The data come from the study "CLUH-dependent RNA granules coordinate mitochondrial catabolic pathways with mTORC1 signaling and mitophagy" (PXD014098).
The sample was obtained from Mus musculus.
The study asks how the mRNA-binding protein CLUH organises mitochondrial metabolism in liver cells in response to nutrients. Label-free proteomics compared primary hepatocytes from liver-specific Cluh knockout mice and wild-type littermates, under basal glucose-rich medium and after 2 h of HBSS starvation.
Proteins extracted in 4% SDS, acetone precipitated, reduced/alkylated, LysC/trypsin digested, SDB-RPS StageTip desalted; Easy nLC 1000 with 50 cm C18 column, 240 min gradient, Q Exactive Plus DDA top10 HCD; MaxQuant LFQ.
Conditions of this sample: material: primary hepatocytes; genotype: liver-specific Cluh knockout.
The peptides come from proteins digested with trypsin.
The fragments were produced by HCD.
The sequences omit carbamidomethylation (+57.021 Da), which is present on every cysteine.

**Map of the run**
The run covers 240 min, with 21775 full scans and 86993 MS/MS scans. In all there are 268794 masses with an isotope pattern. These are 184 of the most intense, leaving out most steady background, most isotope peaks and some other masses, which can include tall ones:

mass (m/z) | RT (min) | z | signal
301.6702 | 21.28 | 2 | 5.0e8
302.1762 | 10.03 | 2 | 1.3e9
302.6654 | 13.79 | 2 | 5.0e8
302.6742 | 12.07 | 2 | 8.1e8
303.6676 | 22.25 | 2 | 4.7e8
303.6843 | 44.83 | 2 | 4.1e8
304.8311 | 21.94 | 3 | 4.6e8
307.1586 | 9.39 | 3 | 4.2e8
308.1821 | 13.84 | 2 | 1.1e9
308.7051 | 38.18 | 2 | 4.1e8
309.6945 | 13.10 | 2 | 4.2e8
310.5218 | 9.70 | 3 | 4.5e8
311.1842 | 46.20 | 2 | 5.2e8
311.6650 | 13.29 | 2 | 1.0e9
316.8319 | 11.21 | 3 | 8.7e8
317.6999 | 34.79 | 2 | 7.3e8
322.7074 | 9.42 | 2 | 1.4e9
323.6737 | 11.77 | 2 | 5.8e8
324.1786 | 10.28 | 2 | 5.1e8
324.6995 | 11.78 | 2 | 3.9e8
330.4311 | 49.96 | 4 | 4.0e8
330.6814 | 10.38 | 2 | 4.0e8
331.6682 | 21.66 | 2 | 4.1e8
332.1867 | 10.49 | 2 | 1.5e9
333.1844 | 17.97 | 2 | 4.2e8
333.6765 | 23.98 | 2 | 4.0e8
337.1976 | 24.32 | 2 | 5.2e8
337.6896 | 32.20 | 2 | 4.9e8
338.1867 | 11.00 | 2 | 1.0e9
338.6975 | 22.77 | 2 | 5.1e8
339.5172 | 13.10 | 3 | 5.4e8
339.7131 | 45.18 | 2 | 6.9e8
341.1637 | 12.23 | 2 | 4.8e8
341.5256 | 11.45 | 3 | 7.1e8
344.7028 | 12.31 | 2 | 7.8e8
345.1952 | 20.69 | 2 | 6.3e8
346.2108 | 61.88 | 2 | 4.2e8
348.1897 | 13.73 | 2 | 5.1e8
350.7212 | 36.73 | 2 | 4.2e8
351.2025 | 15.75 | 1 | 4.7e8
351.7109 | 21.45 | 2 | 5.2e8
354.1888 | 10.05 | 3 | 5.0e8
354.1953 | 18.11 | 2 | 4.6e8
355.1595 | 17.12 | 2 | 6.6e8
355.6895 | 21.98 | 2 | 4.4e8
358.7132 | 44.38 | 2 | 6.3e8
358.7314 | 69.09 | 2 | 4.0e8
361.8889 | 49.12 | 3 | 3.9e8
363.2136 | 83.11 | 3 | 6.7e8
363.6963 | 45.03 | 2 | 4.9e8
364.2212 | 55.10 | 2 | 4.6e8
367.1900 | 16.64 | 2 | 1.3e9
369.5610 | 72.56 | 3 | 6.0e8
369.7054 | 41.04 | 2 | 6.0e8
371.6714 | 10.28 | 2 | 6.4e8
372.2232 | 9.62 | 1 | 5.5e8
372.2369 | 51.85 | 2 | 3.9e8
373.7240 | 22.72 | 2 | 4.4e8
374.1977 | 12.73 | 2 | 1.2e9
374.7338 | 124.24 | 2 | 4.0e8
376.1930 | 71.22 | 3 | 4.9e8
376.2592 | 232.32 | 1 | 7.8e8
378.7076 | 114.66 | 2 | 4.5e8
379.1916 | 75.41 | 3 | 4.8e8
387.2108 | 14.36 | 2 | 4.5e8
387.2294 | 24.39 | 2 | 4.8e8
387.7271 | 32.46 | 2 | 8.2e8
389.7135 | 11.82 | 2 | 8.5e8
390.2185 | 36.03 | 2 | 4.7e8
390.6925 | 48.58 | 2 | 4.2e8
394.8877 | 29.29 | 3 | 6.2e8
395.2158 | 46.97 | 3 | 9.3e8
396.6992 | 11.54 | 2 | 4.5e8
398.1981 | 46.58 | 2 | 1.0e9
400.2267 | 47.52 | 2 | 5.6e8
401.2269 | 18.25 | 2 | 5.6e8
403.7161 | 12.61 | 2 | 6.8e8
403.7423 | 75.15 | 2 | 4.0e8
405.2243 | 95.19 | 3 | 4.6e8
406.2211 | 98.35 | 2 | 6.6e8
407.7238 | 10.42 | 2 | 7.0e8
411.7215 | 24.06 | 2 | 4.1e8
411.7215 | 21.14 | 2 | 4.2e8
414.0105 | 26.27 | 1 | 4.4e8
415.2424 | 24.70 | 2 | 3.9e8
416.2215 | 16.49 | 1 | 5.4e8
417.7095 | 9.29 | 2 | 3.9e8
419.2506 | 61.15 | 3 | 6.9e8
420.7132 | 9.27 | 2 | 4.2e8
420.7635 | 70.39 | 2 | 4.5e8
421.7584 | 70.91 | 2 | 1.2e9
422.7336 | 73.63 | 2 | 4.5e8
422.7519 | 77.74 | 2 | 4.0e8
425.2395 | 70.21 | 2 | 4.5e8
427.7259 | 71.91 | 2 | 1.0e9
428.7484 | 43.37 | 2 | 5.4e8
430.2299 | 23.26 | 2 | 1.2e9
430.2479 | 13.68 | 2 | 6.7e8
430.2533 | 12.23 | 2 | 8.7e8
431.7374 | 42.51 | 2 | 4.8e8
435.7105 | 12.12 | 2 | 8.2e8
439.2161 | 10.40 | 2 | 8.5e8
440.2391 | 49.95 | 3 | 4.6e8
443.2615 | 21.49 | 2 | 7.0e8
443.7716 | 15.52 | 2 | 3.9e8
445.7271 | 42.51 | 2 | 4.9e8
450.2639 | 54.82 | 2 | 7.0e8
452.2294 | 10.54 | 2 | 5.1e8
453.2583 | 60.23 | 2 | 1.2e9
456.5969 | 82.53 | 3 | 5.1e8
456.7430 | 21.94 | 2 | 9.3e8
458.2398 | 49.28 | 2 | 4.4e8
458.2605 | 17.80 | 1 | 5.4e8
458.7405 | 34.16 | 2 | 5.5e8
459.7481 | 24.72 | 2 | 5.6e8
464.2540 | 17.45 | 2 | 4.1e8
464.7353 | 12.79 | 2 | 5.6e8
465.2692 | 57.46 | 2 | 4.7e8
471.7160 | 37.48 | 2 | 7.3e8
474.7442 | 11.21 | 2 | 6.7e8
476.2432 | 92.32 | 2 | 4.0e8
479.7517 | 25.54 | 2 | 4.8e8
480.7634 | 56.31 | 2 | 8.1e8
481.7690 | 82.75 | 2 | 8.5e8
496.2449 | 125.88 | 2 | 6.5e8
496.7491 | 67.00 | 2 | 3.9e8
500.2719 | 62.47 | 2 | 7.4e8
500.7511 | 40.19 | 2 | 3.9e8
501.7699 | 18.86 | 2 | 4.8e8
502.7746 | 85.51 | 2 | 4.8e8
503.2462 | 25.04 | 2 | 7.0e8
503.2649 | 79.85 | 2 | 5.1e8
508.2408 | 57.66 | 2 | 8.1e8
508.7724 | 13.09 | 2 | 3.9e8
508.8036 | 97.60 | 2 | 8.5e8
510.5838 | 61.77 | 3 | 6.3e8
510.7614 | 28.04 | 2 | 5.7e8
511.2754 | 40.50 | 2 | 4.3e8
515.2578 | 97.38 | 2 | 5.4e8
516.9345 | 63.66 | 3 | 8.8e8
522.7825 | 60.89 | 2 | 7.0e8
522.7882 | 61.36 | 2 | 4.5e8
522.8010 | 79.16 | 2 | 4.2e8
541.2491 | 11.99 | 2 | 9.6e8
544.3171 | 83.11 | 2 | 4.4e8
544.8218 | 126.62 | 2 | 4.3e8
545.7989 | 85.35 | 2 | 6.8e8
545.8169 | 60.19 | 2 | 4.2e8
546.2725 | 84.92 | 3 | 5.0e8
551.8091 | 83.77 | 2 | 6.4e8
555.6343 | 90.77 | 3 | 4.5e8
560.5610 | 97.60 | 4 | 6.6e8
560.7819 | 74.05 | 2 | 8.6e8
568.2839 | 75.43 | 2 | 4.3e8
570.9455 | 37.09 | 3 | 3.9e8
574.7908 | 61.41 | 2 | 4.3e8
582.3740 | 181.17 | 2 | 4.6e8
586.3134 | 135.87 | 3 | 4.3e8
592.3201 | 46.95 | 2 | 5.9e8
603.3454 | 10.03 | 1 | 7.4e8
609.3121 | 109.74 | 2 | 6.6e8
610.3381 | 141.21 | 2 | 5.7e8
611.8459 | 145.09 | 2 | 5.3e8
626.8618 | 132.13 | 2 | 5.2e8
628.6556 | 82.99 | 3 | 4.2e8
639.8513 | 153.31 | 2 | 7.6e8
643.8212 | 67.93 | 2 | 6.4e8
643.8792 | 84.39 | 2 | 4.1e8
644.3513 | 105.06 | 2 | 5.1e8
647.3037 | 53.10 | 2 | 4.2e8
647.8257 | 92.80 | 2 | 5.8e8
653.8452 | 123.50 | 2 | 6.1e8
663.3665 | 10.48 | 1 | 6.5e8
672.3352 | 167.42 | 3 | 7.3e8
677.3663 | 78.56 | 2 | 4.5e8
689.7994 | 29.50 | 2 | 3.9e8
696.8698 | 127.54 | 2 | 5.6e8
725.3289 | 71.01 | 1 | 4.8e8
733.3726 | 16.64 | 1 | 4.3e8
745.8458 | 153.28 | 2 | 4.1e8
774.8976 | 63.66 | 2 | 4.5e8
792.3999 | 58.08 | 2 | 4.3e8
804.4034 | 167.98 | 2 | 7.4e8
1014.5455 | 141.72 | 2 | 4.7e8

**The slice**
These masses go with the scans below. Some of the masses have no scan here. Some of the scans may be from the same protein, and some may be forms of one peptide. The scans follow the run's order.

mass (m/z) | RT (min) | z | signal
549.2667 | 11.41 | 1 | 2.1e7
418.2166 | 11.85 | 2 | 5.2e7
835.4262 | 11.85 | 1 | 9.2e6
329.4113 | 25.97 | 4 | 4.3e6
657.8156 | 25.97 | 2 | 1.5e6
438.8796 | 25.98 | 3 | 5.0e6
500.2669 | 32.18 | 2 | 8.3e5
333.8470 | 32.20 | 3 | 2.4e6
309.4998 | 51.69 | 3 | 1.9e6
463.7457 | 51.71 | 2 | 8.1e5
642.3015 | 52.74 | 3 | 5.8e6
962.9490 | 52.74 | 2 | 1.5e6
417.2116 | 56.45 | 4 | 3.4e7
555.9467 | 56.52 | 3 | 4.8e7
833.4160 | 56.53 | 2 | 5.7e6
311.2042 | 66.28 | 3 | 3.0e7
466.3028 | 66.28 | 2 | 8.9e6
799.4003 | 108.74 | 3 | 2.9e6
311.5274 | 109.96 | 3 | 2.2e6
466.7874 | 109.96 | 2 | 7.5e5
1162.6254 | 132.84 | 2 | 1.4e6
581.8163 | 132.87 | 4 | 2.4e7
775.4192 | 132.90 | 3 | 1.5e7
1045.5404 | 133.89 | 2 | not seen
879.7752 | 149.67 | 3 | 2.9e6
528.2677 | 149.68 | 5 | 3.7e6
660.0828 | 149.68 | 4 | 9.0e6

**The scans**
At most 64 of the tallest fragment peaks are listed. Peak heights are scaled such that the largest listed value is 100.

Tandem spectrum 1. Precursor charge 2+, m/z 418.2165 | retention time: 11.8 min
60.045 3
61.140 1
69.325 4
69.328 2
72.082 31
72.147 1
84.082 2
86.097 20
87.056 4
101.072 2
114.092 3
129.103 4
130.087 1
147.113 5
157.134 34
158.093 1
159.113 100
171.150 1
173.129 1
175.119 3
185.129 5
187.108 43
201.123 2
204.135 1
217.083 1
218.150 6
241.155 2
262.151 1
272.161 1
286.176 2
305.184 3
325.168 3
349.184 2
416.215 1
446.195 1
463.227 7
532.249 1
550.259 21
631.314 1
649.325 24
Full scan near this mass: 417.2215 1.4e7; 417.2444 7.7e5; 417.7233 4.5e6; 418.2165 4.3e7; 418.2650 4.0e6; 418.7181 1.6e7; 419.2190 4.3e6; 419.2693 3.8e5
Peak labels: 159.113 a2+; 187.108 b2+; 72.082 V immonium; 649.325 y6+; 550.259 y5+; 463.227 y4+; 87.056 N immonium; 325.168 y6++; 175.119 y1+; 60.045 a1+; 349.184 y3+; 286.176 b3+; 532.249 y5-H2O+; 262.151 y2+; 158.093 y1-NH3+; 631.314 y6-H2O+
ID: SVVSNSSR (confidence 99%)

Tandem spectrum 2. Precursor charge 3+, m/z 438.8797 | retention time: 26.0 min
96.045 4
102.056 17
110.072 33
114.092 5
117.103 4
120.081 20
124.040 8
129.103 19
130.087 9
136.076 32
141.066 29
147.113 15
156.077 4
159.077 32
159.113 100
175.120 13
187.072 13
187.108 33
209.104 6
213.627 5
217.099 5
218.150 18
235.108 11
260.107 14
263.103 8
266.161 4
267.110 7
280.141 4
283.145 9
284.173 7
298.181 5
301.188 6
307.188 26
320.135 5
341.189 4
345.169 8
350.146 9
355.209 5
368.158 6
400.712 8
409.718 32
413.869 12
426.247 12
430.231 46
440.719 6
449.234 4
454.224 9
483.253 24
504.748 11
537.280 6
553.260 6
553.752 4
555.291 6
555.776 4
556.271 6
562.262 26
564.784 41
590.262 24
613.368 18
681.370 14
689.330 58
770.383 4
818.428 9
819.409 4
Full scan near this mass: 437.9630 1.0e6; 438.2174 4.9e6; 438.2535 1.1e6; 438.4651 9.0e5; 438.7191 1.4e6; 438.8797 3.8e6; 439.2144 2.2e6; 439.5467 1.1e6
Peak labels: 564.784 y8++; 110.072 H immonium; 409.718 y6++; 136.076 Y immonium; 159.077 a2+; 483.253 y7++; 120.081 F immonium; 129.103 y1-H2O+; 102.056 E immonium; 147.113 y1+; 681.370 y5+; 187.072 b2+; 818.428 y6+; 130.087 y1-NH3+; 400.712 y6-H2O++; 556.271 y8-NH3++; 341.189 y5++; 555.776 y8-H2O++
ID: GEYFHSRQYK (confidence 99%)

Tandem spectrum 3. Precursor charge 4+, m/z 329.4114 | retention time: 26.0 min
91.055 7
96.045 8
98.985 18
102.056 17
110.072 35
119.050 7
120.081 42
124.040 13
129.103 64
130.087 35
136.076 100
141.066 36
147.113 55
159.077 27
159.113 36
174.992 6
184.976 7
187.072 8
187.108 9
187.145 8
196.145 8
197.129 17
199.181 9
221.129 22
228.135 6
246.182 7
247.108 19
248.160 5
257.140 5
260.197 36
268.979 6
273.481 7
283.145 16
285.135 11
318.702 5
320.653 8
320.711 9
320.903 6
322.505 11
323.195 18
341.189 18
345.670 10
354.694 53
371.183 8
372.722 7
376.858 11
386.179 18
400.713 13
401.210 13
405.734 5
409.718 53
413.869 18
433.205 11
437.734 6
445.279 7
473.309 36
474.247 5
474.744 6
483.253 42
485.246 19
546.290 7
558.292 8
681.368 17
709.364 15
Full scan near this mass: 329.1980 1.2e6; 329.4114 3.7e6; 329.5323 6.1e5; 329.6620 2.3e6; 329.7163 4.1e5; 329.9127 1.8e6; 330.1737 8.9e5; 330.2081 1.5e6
The same neutral mass as scan 2, in a different charge state and at about the same time. Recurring here: that scan's b2+, y1+, y5+, y5++, y6++ and y7++.
Peak labels: 136.076 Y immonium; 129.103 y1-H2O+; 147.113 y1+; 409.718 y6++; 120.081 F immonium; 483.253 y7++; 130.087 y1-NH3+; 110.072 H immonium; 159.077 a2+; 341.189 y5++; 681.368 y5+; 102.056 E immonium; 400.713 y6-H2O++; 322.505 y7+++; 376.858 y8+++; 285.135 FH internal; 187.072 b2+; 273.481 y6+++; 474.744 y7-NH3++; 257.140 FH-CO internal; 474.247 y7-H2O++
ID: GEYFHSRQYK (confidence 99%)

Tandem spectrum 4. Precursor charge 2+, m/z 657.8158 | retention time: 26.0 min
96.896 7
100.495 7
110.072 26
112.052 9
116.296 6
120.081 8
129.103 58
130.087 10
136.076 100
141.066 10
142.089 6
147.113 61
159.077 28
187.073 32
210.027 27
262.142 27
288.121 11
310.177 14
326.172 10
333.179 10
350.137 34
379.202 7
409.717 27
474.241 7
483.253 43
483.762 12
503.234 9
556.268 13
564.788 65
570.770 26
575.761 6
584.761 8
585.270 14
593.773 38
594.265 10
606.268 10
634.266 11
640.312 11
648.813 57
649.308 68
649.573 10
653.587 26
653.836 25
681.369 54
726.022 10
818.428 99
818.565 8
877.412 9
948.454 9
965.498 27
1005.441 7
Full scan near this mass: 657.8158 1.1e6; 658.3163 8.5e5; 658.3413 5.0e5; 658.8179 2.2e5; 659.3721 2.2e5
The same neutral mass as scan 2, at another charge and at about the same time. Recurring here: that scan's b2+, y1+, y5+, y6+, y6++, y7++ and y8++.
Peak labels: 136.076 Y immonium; 818.428 y6+; 649.308 prec-NH3++; 564.788 y8++; 147.113 y1+; 129.103 y1-H2O+; 648.813 prec-H2O++; 681.369 y5+; 483.253 y7++; 350.137 b3+; 187.073 b2+; 159.077 a2+; 965.498 y7+; 409.717 y6++; 110.072 H immonium; 310.177 y2+; 556.268 y8-NH3++; 634.266 b5+; 130.087 y1-NH3+; 606.268 a5+; 503.234 b8++; 948.454 y7-NH3+; 877.412 b7+; 120.081 F immonium; 584.761 b9++; 1005.441 b8+; 474.241 y7-H2O++; 575.761 b9-H2O++
ID: GEYFHSRQYK (confidence 99%)

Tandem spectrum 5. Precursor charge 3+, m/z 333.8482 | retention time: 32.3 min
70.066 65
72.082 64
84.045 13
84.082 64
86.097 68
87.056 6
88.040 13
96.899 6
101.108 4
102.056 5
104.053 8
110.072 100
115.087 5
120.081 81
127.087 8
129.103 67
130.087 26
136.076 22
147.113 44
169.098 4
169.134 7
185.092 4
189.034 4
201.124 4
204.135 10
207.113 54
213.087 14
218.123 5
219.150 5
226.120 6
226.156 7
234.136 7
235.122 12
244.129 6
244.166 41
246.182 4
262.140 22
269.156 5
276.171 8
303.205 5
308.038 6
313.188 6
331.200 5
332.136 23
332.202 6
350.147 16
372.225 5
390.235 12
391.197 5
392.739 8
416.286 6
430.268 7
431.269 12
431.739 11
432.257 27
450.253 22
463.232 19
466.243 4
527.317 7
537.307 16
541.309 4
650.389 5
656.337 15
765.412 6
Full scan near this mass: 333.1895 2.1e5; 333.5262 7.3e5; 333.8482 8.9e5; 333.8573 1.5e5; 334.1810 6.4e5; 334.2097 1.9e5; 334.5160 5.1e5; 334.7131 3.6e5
Peak labels: 110.072 H immonium; 120.081 F immonium; 86.097 L/I immonium; 129.103 y1-H2O+; 70.066 P immonium; 84.082 K-NH3 immonium; 147.113 y1+; 130.087 y1-NH3+; 332.136 b3-H2O+; 262.140 y2+; 463.232 b4+; 350.147 b3+; 537.307 y4+; 213.087 PD internal; 88.040 D immonium; 390.235 y3+; 235.122 b2+; 431.739 y7++; 276.171 FK internal; 244.129 y2-H2O+; 765.412 y6+; 650.389 y5+; 269.156 y4++; 372.225 y3-H2O+; 391.197 FKD internal; 185.092 PD-CO internal; 101.108 K immonium
ID: HPDIFKDK (confidence 99%)

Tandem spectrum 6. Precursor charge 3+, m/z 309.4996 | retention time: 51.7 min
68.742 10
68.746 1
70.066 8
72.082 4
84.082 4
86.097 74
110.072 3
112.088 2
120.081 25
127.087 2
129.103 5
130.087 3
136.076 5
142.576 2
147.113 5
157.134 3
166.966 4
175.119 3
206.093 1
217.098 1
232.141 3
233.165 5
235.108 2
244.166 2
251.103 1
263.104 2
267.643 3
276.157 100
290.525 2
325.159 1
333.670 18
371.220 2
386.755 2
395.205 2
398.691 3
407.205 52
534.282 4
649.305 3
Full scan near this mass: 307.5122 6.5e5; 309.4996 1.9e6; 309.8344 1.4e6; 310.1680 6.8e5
Peak labels: 276.157 y4++; 86.097 L/I immonium; 407.205 y6++; 120.081 F immonium; 333.670 y5++; 136.076 Y immonium; 233.165 a2+; 534.282 y4-NH3+; 232.141 y2+; 267.643 y4-NH3++; 398.691 y6-NH3++; 649.305 y5-NH3+; 175.119 y1+; 371.220 y3-NH3+; 235.108 FD-CO internal; 112.088 R-NH3 immonium; 263.104 FD internal; 325.159 y5-NH3++
ID: LFDYRGR (confidence 98%)

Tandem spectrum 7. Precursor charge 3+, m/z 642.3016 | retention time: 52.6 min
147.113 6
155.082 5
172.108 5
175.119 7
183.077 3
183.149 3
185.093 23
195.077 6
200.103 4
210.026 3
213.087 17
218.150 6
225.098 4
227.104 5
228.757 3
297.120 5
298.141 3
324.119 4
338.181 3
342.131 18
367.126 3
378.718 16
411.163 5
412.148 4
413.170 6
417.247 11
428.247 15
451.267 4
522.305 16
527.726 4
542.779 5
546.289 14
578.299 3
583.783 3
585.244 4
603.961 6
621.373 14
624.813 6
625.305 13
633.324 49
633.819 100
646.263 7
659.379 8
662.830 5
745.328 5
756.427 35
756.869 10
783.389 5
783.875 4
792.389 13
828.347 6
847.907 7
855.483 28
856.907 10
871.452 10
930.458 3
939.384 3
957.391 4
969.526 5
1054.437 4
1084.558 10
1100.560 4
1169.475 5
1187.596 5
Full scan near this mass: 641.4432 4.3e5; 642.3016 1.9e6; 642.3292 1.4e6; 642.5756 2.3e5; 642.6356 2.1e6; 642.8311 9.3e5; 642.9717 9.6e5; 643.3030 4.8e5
Peak labels: 756.427 y7+; 185.093 a2+; 342.131 b3+; 213.087 b2+; 378.718 y7++; 546.289 y5+; 792.389 y15++; 417.247 y4+; 856.907 y16++; 756.869 y14++; 871.452 y8+; 659.379 y6+; 847.907 y16-H2O++; 603.961 y17+++; 147.113 y1+; 413.170 b4+; 195.077 b2-H2O+; 218.150 y2+; 1169.475 b11+; 172.108 AQ-CO internal; 1187.596 y11+; 662.830 y12++; 227.104 PE internal; 783.389 y15-H2O++; 527.726 b10++; 1054.437 b10+; 585.244 b11++; 1100.560 y10+; 225.098 SH internal; 200.103 AQ internal; 324.119 b3-H2O+; 783.875 y15-NH3++; 298.141 PEA internal
ID: DPEATSHSTQDPLEAQAK (confidence 99%)

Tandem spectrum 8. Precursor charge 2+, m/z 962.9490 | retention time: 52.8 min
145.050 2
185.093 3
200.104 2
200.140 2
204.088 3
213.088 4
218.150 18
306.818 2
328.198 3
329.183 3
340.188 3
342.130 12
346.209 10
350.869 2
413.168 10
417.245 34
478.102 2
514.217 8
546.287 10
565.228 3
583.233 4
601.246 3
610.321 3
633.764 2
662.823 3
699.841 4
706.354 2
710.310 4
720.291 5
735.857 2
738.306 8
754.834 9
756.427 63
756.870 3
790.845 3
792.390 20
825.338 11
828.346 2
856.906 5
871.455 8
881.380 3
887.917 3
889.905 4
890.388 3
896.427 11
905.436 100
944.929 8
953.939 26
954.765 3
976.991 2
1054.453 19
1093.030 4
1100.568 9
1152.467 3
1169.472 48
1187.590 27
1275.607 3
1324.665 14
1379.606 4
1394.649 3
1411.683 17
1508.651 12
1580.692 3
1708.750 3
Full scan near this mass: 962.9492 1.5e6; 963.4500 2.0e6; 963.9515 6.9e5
Same neutral mass as scan 7, at another charge and at about the same time. Recurring here: scan 7's y7+, y8+, y10+, y11+, y12++, y14++, y15++ and y16++.
Peak labels: 905.436 y17++; 756.427 y7+; 1169.472 b11+; 417.245 y4+; 1187.590 y11+; 953.939 prec-H2O++; 792.390 y15++; 1054.453 b10+; 218.150 y2+; 1411.683 y13+; 1324.665 y12+; 342.130 b3+; 1508.651 b14+; 896.427 y17-H2O++; 825.338 b8+; 546.287 y5+; 346.209 y3+; 413.168 b4+; 754.834 b14++; 1100.568 y10+; 738.306 b7+; 514.217 b5+; 871.455 y8+; 720.291 b7-H2O+; 856.906 y16++; 710.310 a7+; 583.233 b6-H2O+; 889.905 b17++; 213.088 b2+; 1379.606 b13+; 340.188 PLE internal; 610.321 PLEAQA internal; 601.246 b6+; 756.870 y14++; 329.183 y3-NH3+; 1394.649 y13-NH3+; 662.823 y12++; 328.198 y3-H2O+; 881.380 b17-NH3++; 185.093 a2+; 200.140 y2-H2O+; 633.764 b12++; 200.104 AQ internal; 706.354 y13++
ID: DPEATSHSTQDPLEAQAK (confidence 99%)

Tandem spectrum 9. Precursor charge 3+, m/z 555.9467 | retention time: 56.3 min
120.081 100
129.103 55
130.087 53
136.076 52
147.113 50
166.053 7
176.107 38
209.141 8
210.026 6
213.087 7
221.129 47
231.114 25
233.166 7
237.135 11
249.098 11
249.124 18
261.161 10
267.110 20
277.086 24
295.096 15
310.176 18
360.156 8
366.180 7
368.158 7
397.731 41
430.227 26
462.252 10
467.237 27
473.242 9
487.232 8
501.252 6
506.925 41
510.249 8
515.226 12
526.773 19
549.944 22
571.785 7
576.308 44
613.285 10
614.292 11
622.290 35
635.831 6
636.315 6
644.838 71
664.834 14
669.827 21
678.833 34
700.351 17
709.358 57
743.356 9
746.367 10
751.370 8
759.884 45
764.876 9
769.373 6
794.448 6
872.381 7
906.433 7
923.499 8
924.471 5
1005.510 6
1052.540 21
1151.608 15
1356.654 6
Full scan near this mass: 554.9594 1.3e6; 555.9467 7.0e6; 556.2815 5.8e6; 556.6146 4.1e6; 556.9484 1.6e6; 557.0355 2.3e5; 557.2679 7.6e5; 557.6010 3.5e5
Peak labels: 120.081 F immonium; 644.838 y11++; 709.358 y12++; 129.103 y1-H2O+; 130.087 y1-NH3+; 136.076 Y immonium; 147.113 y1+; 221.129 a2+; 759.884 y13++; 576.308 y10++; 506.925 y13+++; 397.731 y7++; 622.290 b11++; 678.833 b12++; 430.227 y11+++; 231.114 b2-H2O+; 549.944 prec-H2O+++; 1052.540 y9+; 669.827 b12-H2O++; 267.110 EH internal; 526.773 y9++; 249.124 b2+; 310.176 y2+; 700.351 y12-H2O++; 1151.608 y10+; 515.226 b4+; 237.135 HV internal; 249.098 EH-H2O internal; 614.292 b5+; 462.252 y8++; 613.285 b11-H2O++; 473.242 y12+++; 209.141 HV-CO internal; 487.232 a4+; 360.156 b3-H2O+; 923.499 y8+; 872.381 b7+; 366.180 EHV internal; 368.158 TEH internal; 794.448 y7+; 1356.654 b12+; 635.831 y11-H2O++
ID: FTEHVEEGRASLYK (confidence 99%)

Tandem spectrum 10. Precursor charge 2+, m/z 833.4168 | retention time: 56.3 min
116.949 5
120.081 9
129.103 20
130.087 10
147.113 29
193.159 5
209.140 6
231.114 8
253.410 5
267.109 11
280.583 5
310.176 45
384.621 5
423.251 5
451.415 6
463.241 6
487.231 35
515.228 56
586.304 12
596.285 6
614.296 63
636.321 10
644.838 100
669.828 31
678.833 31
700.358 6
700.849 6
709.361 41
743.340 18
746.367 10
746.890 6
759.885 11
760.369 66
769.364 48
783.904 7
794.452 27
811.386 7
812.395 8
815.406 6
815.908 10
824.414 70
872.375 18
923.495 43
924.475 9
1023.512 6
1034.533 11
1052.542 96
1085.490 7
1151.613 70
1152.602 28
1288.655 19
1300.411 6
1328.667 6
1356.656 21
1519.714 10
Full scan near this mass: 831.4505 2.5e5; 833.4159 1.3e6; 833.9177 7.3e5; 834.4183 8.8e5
Same neutral mass as scan 9, at another charge and at about the same time. Recurring here: that scan's y2+, y7+, y8+, y9+, y10+, y11++, y12++ and y13++.
Peak labels: 644.838 y11++; 1052.542 y9+; 824.414 prec-H2O++; 1151.613 y10+; 760.369 b13++; 614.296 b5+; 515.228 b4+; 310.176 y2+; 923.495 y8+; 709.361 y12++; 487.231 a4+; 678.833 b12++; 669.828 b12-H2O++; 147.113 y1+; 794.452 y7+; 1356.656 b12+; 129.103 y1-H2O+; 1288.655 y11+; 743.340 b6+; 872.375 b7+; 586.304 a5+; 267.109 EH internal; 759.885 y13++; 1034.533 y9-H2O+; 636.321 y11-NH3++; 130.087 y1-NH3+; 1519.714 b13+; 120.081 F immonium; 231.114 b2-H2O+; 1085.490 b9+; 1328.667 a12+; 700.849 y12-NH3++; 700.358 y12-H2O++; 596.285 b5-H2O+
ID: FTEHVEEGRASLYK (confidence 99%)

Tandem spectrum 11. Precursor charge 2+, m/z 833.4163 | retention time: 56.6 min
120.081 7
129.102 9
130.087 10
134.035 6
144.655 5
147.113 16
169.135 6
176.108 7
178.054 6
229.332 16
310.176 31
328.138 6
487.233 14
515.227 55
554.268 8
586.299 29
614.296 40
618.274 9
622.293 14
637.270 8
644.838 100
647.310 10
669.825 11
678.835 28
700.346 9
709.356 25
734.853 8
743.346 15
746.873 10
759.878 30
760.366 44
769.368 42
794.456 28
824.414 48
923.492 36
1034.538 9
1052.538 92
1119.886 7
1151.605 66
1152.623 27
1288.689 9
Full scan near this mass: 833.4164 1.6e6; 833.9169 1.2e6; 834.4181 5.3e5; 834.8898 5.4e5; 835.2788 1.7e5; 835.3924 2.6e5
Same neutral mass as scan 9, at another charge and at about the same time. Recurring here: scan 9's y2+, y7+, y8+, y9+, y10+, y11++, y12++ and y13++.
Peak labels: 644.838 y11++; 1052.538 y9+; 1151.605 y10+; 515.227 b4+; 824.414 prec-H2O++; 760.366 b13++; 614.296 b5+; 923.492 y8+; 310.176 y2+; 759.878 y13++; 586.299 a5+; 794.456 y7+; 678.835 b12++; 709.356 y12++; 147.113 y1+; 743.346 b6+; 487.233 a4+; 622.293 b11++; 669.825 b12-H2O++; 130.087 y1-NH3+; 700.346 y12-H2O++; 1034.538 y9-H2O+; 1288.689 y11+; 129.102 y1-H2O+; 120.081 F immonium
ID: FTEHVEEGRASLYK (confidence 99%)

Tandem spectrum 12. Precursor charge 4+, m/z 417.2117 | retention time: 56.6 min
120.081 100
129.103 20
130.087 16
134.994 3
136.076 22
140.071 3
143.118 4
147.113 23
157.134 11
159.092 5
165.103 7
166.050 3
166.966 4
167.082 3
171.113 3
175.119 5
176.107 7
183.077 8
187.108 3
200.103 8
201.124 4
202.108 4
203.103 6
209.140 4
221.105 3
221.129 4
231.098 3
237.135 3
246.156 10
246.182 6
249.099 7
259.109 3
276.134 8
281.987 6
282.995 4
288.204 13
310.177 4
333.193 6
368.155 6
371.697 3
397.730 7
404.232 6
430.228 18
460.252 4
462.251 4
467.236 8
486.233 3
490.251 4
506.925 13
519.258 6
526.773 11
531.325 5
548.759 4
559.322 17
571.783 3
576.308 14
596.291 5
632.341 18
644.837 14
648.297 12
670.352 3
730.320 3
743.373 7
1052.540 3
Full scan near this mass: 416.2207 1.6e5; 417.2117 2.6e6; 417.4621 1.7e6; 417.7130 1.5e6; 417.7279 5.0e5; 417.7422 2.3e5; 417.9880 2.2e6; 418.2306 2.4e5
Same neutral mass as scan 11, in a different charge state and at about the same time. The peaks in common include that scan's y1+, y2+, y9+ and y11++.
Peak labels: 120.081 F immonium; 147.113 y1+; 136.076 Y immonium; 129.103 y1-H2O+; 430.228 y11+++; 130.087 y1-NH3+; 576.308 y10++; 644.837 y11++; 506.925 y13+++; 526.773 y9++; 397.730 y7++; 368.155 TEH internal; 203.103 TE-CO internal; 462.251 y8++; 209.140 HV-CO internal; 310.177 y2+; 201.124 SL internal; 221.129 a2+; 237.135 HV internal; 1052.540 y9+; 231.098 TE internal
ID: FTEHVEEGRASLYK (confidence 99%)

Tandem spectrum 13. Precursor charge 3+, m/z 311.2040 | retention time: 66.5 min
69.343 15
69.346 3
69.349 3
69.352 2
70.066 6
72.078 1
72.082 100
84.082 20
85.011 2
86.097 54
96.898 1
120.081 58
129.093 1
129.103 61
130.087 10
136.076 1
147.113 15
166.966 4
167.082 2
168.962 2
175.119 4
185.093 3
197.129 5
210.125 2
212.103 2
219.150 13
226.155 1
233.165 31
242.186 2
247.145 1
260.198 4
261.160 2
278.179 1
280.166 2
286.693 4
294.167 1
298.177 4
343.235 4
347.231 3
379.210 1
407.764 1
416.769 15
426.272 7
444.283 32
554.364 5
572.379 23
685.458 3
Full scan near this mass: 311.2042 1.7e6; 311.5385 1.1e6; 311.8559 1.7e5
Peak labels: 72.082 V immonium; 129.103 y1-H2O+; 120.081 F immonium; 86.097 L/I immonium; 444.283 y4+; 233.165 FI-CO internal; 572.379 y5+; 84.082 K-NH3 immonium; 416.769 y7++; 147.113 y1+; 219.150 a2+; 130.087 y1-NH3+; 426.272 y4-H2O+; 70.066 P immonium; 554.364 y5-H2O+; 260.198 y2+; 343.235 y6++; 286.693 y5++; 298.177 PSI internal; 685.458 y6+; 185.093 PS internal; 347.231 y3+; 280.166 PSI-H2O internal; 261.160 FI internal; 167.082 PS-H2O internal; 242.186 y2-H2O+; 247.145 b2+; 226.155 KP internal; 407.764 y7-H2O++; 278.179 y5-NH3++
ID: VFIKPSIK (confidence 99%)

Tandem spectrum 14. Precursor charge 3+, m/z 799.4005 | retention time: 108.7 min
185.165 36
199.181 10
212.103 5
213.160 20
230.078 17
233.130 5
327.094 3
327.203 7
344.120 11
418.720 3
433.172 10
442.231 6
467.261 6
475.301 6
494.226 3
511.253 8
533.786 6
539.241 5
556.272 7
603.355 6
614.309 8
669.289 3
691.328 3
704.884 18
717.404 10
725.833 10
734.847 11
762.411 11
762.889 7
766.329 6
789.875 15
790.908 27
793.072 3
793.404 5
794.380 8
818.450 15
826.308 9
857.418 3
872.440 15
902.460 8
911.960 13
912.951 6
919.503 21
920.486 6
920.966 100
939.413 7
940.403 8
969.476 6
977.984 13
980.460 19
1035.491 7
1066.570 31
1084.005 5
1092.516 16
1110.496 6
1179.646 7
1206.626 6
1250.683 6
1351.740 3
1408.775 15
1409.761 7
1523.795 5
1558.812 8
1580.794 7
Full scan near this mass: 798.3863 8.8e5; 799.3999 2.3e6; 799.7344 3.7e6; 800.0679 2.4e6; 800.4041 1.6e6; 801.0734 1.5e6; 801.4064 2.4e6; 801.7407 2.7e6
Peak labels: no ion series assigned
ID: none found

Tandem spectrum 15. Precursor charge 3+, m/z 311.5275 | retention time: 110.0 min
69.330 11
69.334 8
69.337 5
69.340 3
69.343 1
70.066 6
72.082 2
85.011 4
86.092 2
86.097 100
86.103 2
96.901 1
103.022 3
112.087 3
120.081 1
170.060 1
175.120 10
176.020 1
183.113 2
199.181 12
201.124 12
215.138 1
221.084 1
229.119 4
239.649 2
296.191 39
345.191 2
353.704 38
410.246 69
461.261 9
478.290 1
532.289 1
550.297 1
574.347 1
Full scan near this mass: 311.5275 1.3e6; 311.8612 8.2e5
Peak labels: 86.097 L/I immonium; 410.246 y6++; 296.191 y4++; 353.704 y5++; 201.124 LD-CO internal; 199.181 a2+; 175.120 y1+; 461.261 y3-NH3+; 229.119 LD internal; 112.087 R-NH3 immonium; 345.191 y5-NH3++; 239.649 y3++; 574.347 y4-NH3+; 532.289 DIFR internal; 478.290 y3+; 120.081 F immonium
ID: LLDIFRR (confidence 90%); ILDIFRR (confidence 10%)

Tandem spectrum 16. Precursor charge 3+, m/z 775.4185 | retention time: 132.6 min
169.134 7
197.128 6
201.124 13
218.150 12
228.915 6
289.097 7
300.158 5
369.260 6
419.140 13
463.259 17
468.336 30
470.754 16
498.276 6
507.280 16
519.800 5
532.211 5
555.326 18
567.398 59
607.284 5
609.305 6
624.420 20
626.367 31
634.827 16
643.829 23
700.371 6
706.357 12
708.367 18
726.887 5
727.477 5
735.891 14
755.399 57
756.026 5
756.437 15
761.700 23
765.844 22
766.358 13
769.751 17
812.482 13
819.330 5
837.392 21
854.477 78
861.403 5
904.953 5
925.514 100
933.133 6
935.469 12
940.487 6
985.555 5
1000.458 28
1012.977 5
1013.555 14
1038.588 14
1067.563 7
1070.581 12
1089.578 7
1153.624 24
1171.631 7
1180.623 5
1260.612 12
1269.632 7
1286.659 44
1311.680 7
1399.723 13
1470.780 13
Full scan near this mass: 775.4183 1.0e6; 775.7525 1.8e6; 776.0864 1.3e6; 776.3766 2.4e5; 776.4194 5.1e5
Peak labels: 925.514 y9+; 854.477 y8+; 567.398 b5+; 755.399 y7+; 1286.659 b13+; 626.367 y6+; 468.336 b4+; 1153.624 y11+; 643.829 b13++; 624.420 b6+; 555.326 y5+; 463.259 y9++; 769.751 prec-NH3+++; 634.827 b13-H2O++; 507.280 b10++; 1013.555 b10+; 1038.588 y10+; 735.891 b15++; 1399.723 b14+; 812.482 b8+; 1470.780 b15+; 201.124 y2-NH3+; 1070.581 b11+; 218.150 y2+; 1089.578 b22++; 1311.680 y13+; 1269.632 b13-NH3+; 1171.631 b12+; 498.276 b10-H2O++; 369.260 b3+; 700.371 b14++; 726.887 b15-H2O++; 519.800 y10++; 300.158 DIA internal; 985.555 a10+
ID: RVLVVGMGNSGTDIAVEASHLAK (confidence 99%)
Likely co-fragmented peptide: QCFLYMVCQTAK, 2+, precursor 774.85. Ions: 289.097 b2+; 607.284 y5+; 706.357 y6+; 837.392 y7+; 1000.458 y8+; 1260.612 y10+

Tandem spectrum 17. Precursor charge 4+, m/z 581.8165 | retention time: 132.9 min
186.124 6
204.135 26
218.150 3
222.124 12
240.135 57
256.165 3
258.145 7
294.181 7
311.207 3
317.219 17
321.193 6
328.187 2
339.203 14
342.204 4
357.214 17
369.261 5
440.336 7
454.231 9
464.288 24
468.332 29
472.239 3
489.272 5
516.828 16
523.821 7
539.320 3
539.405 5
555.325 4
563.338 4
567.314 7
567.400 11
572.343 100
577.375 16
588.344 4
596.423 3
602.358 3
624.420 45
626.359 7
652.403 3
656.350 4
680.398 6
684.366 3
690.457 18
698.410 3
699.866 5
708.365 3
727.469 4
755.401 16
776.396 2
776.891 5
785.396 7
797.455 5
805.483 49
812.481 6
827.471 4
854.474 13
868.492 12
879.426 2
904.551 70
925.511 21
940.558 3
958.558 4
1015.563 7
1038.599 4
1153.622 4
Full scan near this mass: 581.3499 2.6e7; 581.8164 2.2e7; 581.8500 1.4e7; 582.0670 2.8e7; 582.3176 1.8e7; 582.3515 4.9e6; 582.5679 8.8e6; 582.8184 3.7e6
Same neutral mass as scan 16, at another charge and at about the same time. Recurring here: scan 16's y2+, y5+, y6+, y7+, y8+, y9+, y10+ and y11+.
Peak labels: 624.420 b6+; 468.332 b4+; 925.511 y9+; 755.401 y7+; 854.474 y8+; 567.400 b5+; 440.336 a4+; 785.396 y16++; 626.359 y6+; 812.481 b8+; 369.261 b3+; 539.405 a5+; 699.866 y14++; 776.891 y16-NH3++; 656.350 y13++; 555.325 y5+; 1038.599 y10+; 1153.622 y11+; 256.165 VVG internal; 596.423 a6+; 218.150 y2+; 879.426 y18++; 776.396 y16-H2O++
ID: RVLVVGMGNSGTDIAVEASHLAK (confidence 99%)
Likely co-fragmented peptide: EKVDLLFLGK, 2+, precursor 581.35. Ions: 204.135 y2+; 258.145 b2+; 317.219 y3+; 357.214 b3+; 464.288 y4+; 472.239 b4+; 577.375 y5+; 690.457 y6+; 698.410 b6+; 805.483 y7+; 904.551 y8+; 958.558 b8+

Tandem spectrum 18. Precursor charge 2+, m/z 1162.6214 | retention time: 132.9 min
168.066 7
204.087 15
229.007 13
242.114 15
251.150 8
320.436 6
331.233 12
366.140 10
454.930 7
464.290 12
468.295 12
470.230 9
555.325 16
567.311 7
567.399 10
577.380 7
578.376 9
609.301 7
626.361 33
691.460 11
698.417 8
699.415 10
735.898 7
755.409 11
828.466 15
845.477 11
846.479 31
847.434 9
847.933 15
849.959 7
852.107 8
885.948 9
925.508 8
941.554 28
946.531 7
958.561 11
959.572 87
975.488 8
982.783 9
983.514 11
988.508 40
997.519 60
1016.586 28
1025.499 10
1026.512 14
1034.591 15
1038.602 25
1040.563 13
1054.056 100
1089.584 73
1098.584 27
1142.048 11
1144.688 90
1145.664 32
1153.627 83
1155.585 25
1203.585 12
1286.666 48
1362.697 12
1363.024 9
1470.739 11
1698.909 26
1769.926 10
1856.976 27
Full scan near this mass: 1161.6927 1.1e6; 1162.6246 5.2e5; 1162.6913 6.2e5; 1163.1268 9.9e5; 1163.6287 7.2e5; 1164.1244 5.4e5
Same neutral mass as scan 16, at another charge and at about the same time. Shared peaks include scan 16's b15++, b22++, y5+, y6+, y7+, y9+, y10+ and y11+.
Peak labels: 1054.056 b21++; 1153.627 y11+; 1089.584 b22++; 997.519 b20++; 1286.666 b13+; 988.508 b20-H2O++; 626.361 y6+; 1856.976 b19+; 1698.909 b17+; 1038.602 y10+; 555.325 y5+; 1026.512 y21-NH3++; 468.295 y4+; 331.233 y3+; 755.409 y7+; 1769.926 b18+; 567.399 b5+; 251.150 HL internal; 925.508 y9+; 849.959 b17++; 735.898 b15++
ID: RVLVVGMGNSGTDIAVEASHLAK (confidence 99%)

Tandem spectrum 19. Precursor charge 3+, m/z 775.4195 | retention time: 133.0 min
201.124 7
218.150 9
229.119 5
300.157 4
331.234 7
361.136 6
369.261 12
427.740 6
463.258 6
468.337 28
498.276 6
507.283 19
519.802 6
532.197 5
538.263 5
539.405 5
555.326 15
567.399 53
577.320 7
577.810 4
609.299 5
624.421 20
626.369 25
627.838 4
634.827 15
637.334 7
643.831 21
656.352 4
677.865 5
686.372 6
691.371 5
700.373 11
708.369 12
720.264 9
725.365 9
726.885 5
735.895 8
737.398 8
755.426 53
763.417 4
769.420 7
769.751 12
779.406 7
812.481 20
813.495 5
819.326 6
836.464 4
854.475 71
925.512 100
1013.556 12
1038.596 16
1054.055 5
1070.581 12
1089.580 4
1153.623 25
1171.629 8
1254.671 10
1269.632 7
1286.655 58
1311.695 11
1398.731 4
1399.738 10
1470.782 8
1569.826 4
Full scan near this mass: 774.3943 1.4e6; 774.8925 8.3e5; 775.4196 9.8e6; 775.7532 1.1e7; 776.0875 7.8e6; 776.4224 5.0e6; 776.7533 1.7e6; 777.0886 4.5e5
The same neutral mass as scan 17, at another charge and at about the same time. The peaks in common include that scan's y2+, y5+, y6+, y8+, y9+, y10+, y11+ and y13++.
Peak labels: 925.512 y9+; 854.475 y8+; 1286.655 b13+; 567.399 b5+; 626.369 y6+; 1153.623 y11+; 643.831 b13++; 812.481 b8+; 624.421 b6+; 507.283 b10++; 1038.596 y10+; 634.827 b13-H2O++; 555.326 y5+; 369.261 b3+; 1070.581 b11+; 769.751 prec-NH3+++; 1013.556 b10+; 1311.695 y13+; 700.373 b14++; 1399.738 b14+; 1254.671 y12+; 218.150 y2+; 1470.782 b15+; 737.398 y7-H2O+; 1171.629 b12+; 735.895 b15++; 201.124 y2-NH3+; 331.234 y3+; 1269.632 b13-NH3+; 769.420 prec-H2O+++; 577.320 y11++; 519.802 y10++; 427.740 y8++; 361.136 SGTD internal; 498.276 b10-H2O++; 463.258 y9++; 1054.055 b21++; 726.885 b15-H2O++; 539.405 a5+; 691.371 b14-H2O++; 229.119 DI internal; 1089.580 b22++; 300.157 DIA internal; 577.810 b12-NH3++; 627.838 y12++; 836.464 y8-H2O+; 1398.731 y14+; 656.352 y13++
ID: RVLVVGMGNSGTDIAVEASHLAK (confidence 99%)

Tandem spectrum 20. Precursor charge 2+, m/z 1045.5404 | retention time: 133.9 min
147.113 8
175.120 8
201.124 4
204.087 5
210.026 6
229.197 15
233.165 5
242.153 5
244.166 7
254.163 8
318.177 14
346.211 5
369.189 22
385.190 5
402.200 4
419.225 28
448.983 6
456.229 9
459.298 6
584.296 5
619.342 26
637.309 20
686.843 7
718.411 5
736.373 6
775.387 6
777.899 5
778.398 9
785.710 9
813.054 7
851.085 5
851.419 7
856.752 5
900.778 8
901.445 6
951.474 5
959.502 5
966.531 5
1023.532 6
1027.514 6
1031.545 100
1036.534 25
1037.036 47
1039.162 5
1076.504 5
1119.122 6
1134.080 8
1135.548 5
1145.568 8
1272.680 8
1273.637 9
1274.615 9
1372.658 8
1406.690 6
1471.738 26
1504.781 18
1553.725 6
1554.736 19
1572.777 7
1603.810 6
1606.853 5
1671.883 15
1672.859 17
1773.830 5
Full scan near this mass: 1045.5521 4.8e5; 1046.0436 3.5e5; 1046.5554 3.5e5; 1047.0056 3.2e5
Peak labels: 1037.036 prec-NH3++; 419.225 y4+; 1471.738 b13+; 619.342 y6+; 1036.534 prec-H2O++; 369.189 b3+; 637.309 b11++; 318.177 y3+; 778.398 b14-H2O++ isotope; 254.163 b2+; 147.113 y1+; 1372.658 b12+; 1572.777 b14+; 686.843 b12++; 736.373 b13++; 718.411 y7+; 777.899 b14-H2O++; 402.200 y4-NH3+
ID: RPDFAVSGQWEVVTVTNGK (confidence 99%)

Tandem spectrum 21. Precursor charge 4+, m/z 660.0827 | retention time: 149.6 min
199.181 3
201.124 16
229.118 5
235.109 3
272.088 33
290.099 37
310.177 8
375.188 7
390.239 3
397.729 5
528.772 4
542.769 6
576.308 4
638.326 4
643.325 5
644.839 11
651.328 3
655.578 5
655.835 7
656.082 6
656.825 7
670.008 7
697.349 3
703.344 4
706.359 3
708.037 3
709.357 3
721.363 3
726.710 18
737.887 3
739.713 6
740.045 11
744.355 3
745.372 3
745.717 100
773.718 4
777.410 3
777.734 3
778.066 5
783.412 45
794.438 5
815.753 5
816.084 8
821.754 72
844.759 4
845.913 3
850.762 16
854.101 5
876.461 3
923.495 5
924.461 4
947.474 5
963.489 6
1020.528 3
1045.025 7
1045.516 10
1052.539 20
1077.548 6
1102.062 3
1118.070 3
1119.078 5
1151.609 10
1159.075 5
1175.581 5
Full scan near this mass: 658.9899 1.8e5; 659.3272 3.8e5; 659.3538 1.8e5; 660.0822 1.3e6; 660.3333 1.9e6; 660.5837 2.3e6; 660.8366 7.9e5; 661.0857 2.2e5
Against scan 10, this peptide measures about 971.48 Da heavier. Recurring here: scan 10's y2+, y8+, y9+, y10+, y11++ and y12++.
Peak labels: 745.717 y19+++; 821.754 y21+++; 783.412 y20+++; 290.099 b3+; 272.088 b3-H2O+; 1052.539 y9+; 726.710 y18+++; 201.124 SL internal; 850.762 y22+++; 644.839 y11++; 1151.609 y10+; 310.177 y2+; 670.008 y16+++; 655.835 prec-H2O++++ isotope; 656.082 prec-H2O++++ 2nd isotope; 397.729 y7++; 923.495 y8+; 229.118 DL internal; 655.578 prec-H2O++++; 638.326 y22++++; 576.308 y10++; 709.357 y12++; 1118.070 y19++
ID: SSDLGGLWRFTEHVEEGRASLYK (confidence 99%)

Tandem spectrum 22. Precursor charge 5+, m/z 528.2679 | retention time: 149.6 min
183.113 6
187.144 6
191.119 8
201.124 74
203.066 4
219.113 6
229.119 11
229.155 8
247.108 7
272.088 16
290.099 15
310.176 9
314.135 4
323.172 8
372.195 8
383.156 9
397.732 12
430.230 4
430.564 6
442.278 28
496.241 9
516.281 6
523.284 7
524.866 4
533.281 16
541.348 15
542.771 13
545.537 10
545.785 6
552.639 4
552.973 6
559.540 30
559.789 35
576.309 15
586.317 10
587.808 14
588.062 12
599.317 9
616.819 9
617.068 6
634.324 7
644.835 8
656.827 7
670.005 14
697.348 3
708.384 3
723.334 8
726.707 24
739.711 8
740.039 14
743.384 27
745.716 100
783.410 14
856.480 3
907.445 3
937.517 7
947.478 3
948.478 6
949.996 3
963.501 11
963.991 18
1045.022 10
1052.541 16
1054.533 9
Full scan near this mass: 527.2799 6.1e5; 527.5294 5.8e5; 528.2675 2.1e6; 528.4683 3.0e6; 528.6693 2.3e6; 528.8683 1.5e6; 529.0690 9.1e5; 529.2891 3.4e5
The same neutral mass as scan 21, in a different charge state and at about the same time. Recurring here: that scan's y7++, y9+, y10++, y11++, y16+++, y18+++, y19+++ and y20+++.
Peak labels: 745.716 y19+++; 726.707 y18+++; 272.088 b3-H2O+; 1052.541 y9+; 576.309 y10++; 290.099 b3+; 783.410 y20+++; 670.005 y16+++; 397.732 y7++; 310.176 y2+; 496.241 b13+++; 644.835 y11++; 430.230 y11+++; 524.866 prec-NH3^5
ID: SSDLGGLWRFTEHVEEGRASLYK (confidence 90%)

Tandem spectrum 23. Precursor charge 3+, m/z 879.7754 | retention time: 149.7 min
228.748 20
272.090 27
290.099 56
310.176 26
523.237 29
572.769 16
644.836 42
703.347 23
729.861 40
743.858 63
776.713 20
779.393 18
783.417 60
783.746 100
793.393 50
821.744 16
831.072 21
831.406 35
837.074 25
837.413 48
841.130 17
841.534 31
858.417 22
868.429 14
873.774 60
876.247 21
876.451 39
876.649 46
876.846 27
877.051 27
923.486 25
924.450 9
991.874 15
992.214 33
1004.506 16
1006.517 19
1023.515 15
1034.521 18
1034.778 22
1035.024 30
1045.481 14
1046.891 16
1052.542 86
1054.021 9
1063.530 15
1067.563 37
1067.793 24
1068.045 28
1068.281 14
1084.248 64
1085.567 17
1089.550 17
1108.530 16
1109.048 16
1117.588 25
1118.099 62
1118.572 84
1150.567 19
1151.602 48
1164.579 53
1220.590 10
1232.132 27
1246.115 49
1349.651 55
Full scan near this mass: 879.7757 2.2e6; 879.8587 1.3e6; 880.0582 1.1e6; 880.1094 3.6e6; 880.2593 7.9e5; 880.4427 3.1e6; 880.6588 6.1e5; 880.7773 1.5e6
The same neutral mass as scan 22, at another charge and at about the same time. Recurring here: scan 22's b3+, y2+, y9+ and y11++.
Peak labels: 1052.542 y9+; 743.858 b13++; 873.774 prec-H2O+++; 290.099 b3+; 1349.651 b12+; 1164.579 b21++; 793.393 b14++; 1246.115 b22++; 1151.602 y10+; 644.836 y11++; 1232.132 y21++; 272.090 b3-H2O+; 310.176 y2+; 923.486 y8+; 1034.521 y9-H2O+; 1089.550 y18++; 1109.048 y19-H2O++; 1004.506 y16++; 1220.590 b11+
ID: SSDLGGLWRFTEHVEEGRASLYK (confidence 99%)

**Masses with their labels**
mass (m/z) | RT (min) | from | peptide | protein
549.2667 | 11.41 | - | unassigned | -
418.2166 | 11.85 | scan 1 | SVVSNSSR | Fmo1
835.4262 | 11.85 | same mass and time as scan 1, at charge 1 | SVVSNSSR | Fmo1
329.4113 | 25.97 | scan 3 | GEYFHSRQYK | Fmo1
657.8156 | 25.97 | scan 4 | GEYFHSRQYK | Fmo1
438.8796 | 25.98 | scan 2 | GEYFHSRQYK | Fmo1
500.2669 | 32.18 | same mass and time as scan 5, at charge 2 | HPDIFKDK | Fmo1
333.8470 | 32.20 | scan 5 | HPDIFKDK | Fmo1
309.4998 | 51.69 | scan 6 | LFDYRGR | Raly
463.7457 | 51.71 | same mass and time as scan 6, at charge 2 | LFDYRGR | Raly
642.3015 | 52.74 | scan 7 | DPEATSHSTQDPLEAQAK | Serping1
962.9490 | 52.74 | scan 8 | DPEATSHSTQDPLEAQAK | Serping1
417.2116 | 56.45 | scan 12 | FTEHVEEGRASLYK | Fmo1
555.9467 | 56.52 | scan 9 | FTEHVEEGRASLYK | Fmo1
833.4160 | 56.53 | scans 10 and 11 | FTEHVEEGRASLYK | Fmo1
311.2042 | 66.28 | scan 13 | VFIKPSIK | Fmo1
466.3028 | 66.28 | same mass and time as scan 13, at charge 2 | VFIKPSIK | Fmo1
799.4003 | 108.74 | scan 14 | unassigned | -
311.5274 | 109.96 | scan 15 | LLDIFRR | Smpdl3a (or a close relative)
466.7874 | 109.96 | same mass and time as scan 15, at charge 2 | LLDIFRR | Smpdl3a (or a close relative)
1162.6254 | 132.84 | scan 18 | RVLVVGMGNSGTDIAVEASHLAK | Fmo1
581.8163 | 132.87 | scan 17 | RVLVVGMGNSGTDIAVEASHLAK | Fmo1
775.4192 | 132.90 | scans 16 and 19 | RVLVVGMGNSGTDIAVEASHLAK | Fmo1
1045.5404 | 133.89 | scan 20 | RPDFAVSGQWEVVTVTNGK | Fmo1
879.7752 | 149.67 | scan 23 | SSDLGGLWRFTEHVEEGRASLYK | Fmo1
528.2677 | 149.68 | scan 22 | SSDLGGLWRFTEHVEEGRASLYK | Fmo1
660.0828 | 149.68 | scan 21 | SSDLGGLWRFTEHVEEGRASLYK | Fmo1

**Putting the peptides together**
- Scans 1, 2, 3, 4, 5, 9, 10, 11, 12, 13, 16, 17, 18, 19, 20, 21, 22 and 23: 8 peptides of Flavin-containing monooxygenase 1 (Fmo1, P50285). These scans cover residues 34-64, 116-134, 168-208 and 297-304 of its 532 residues.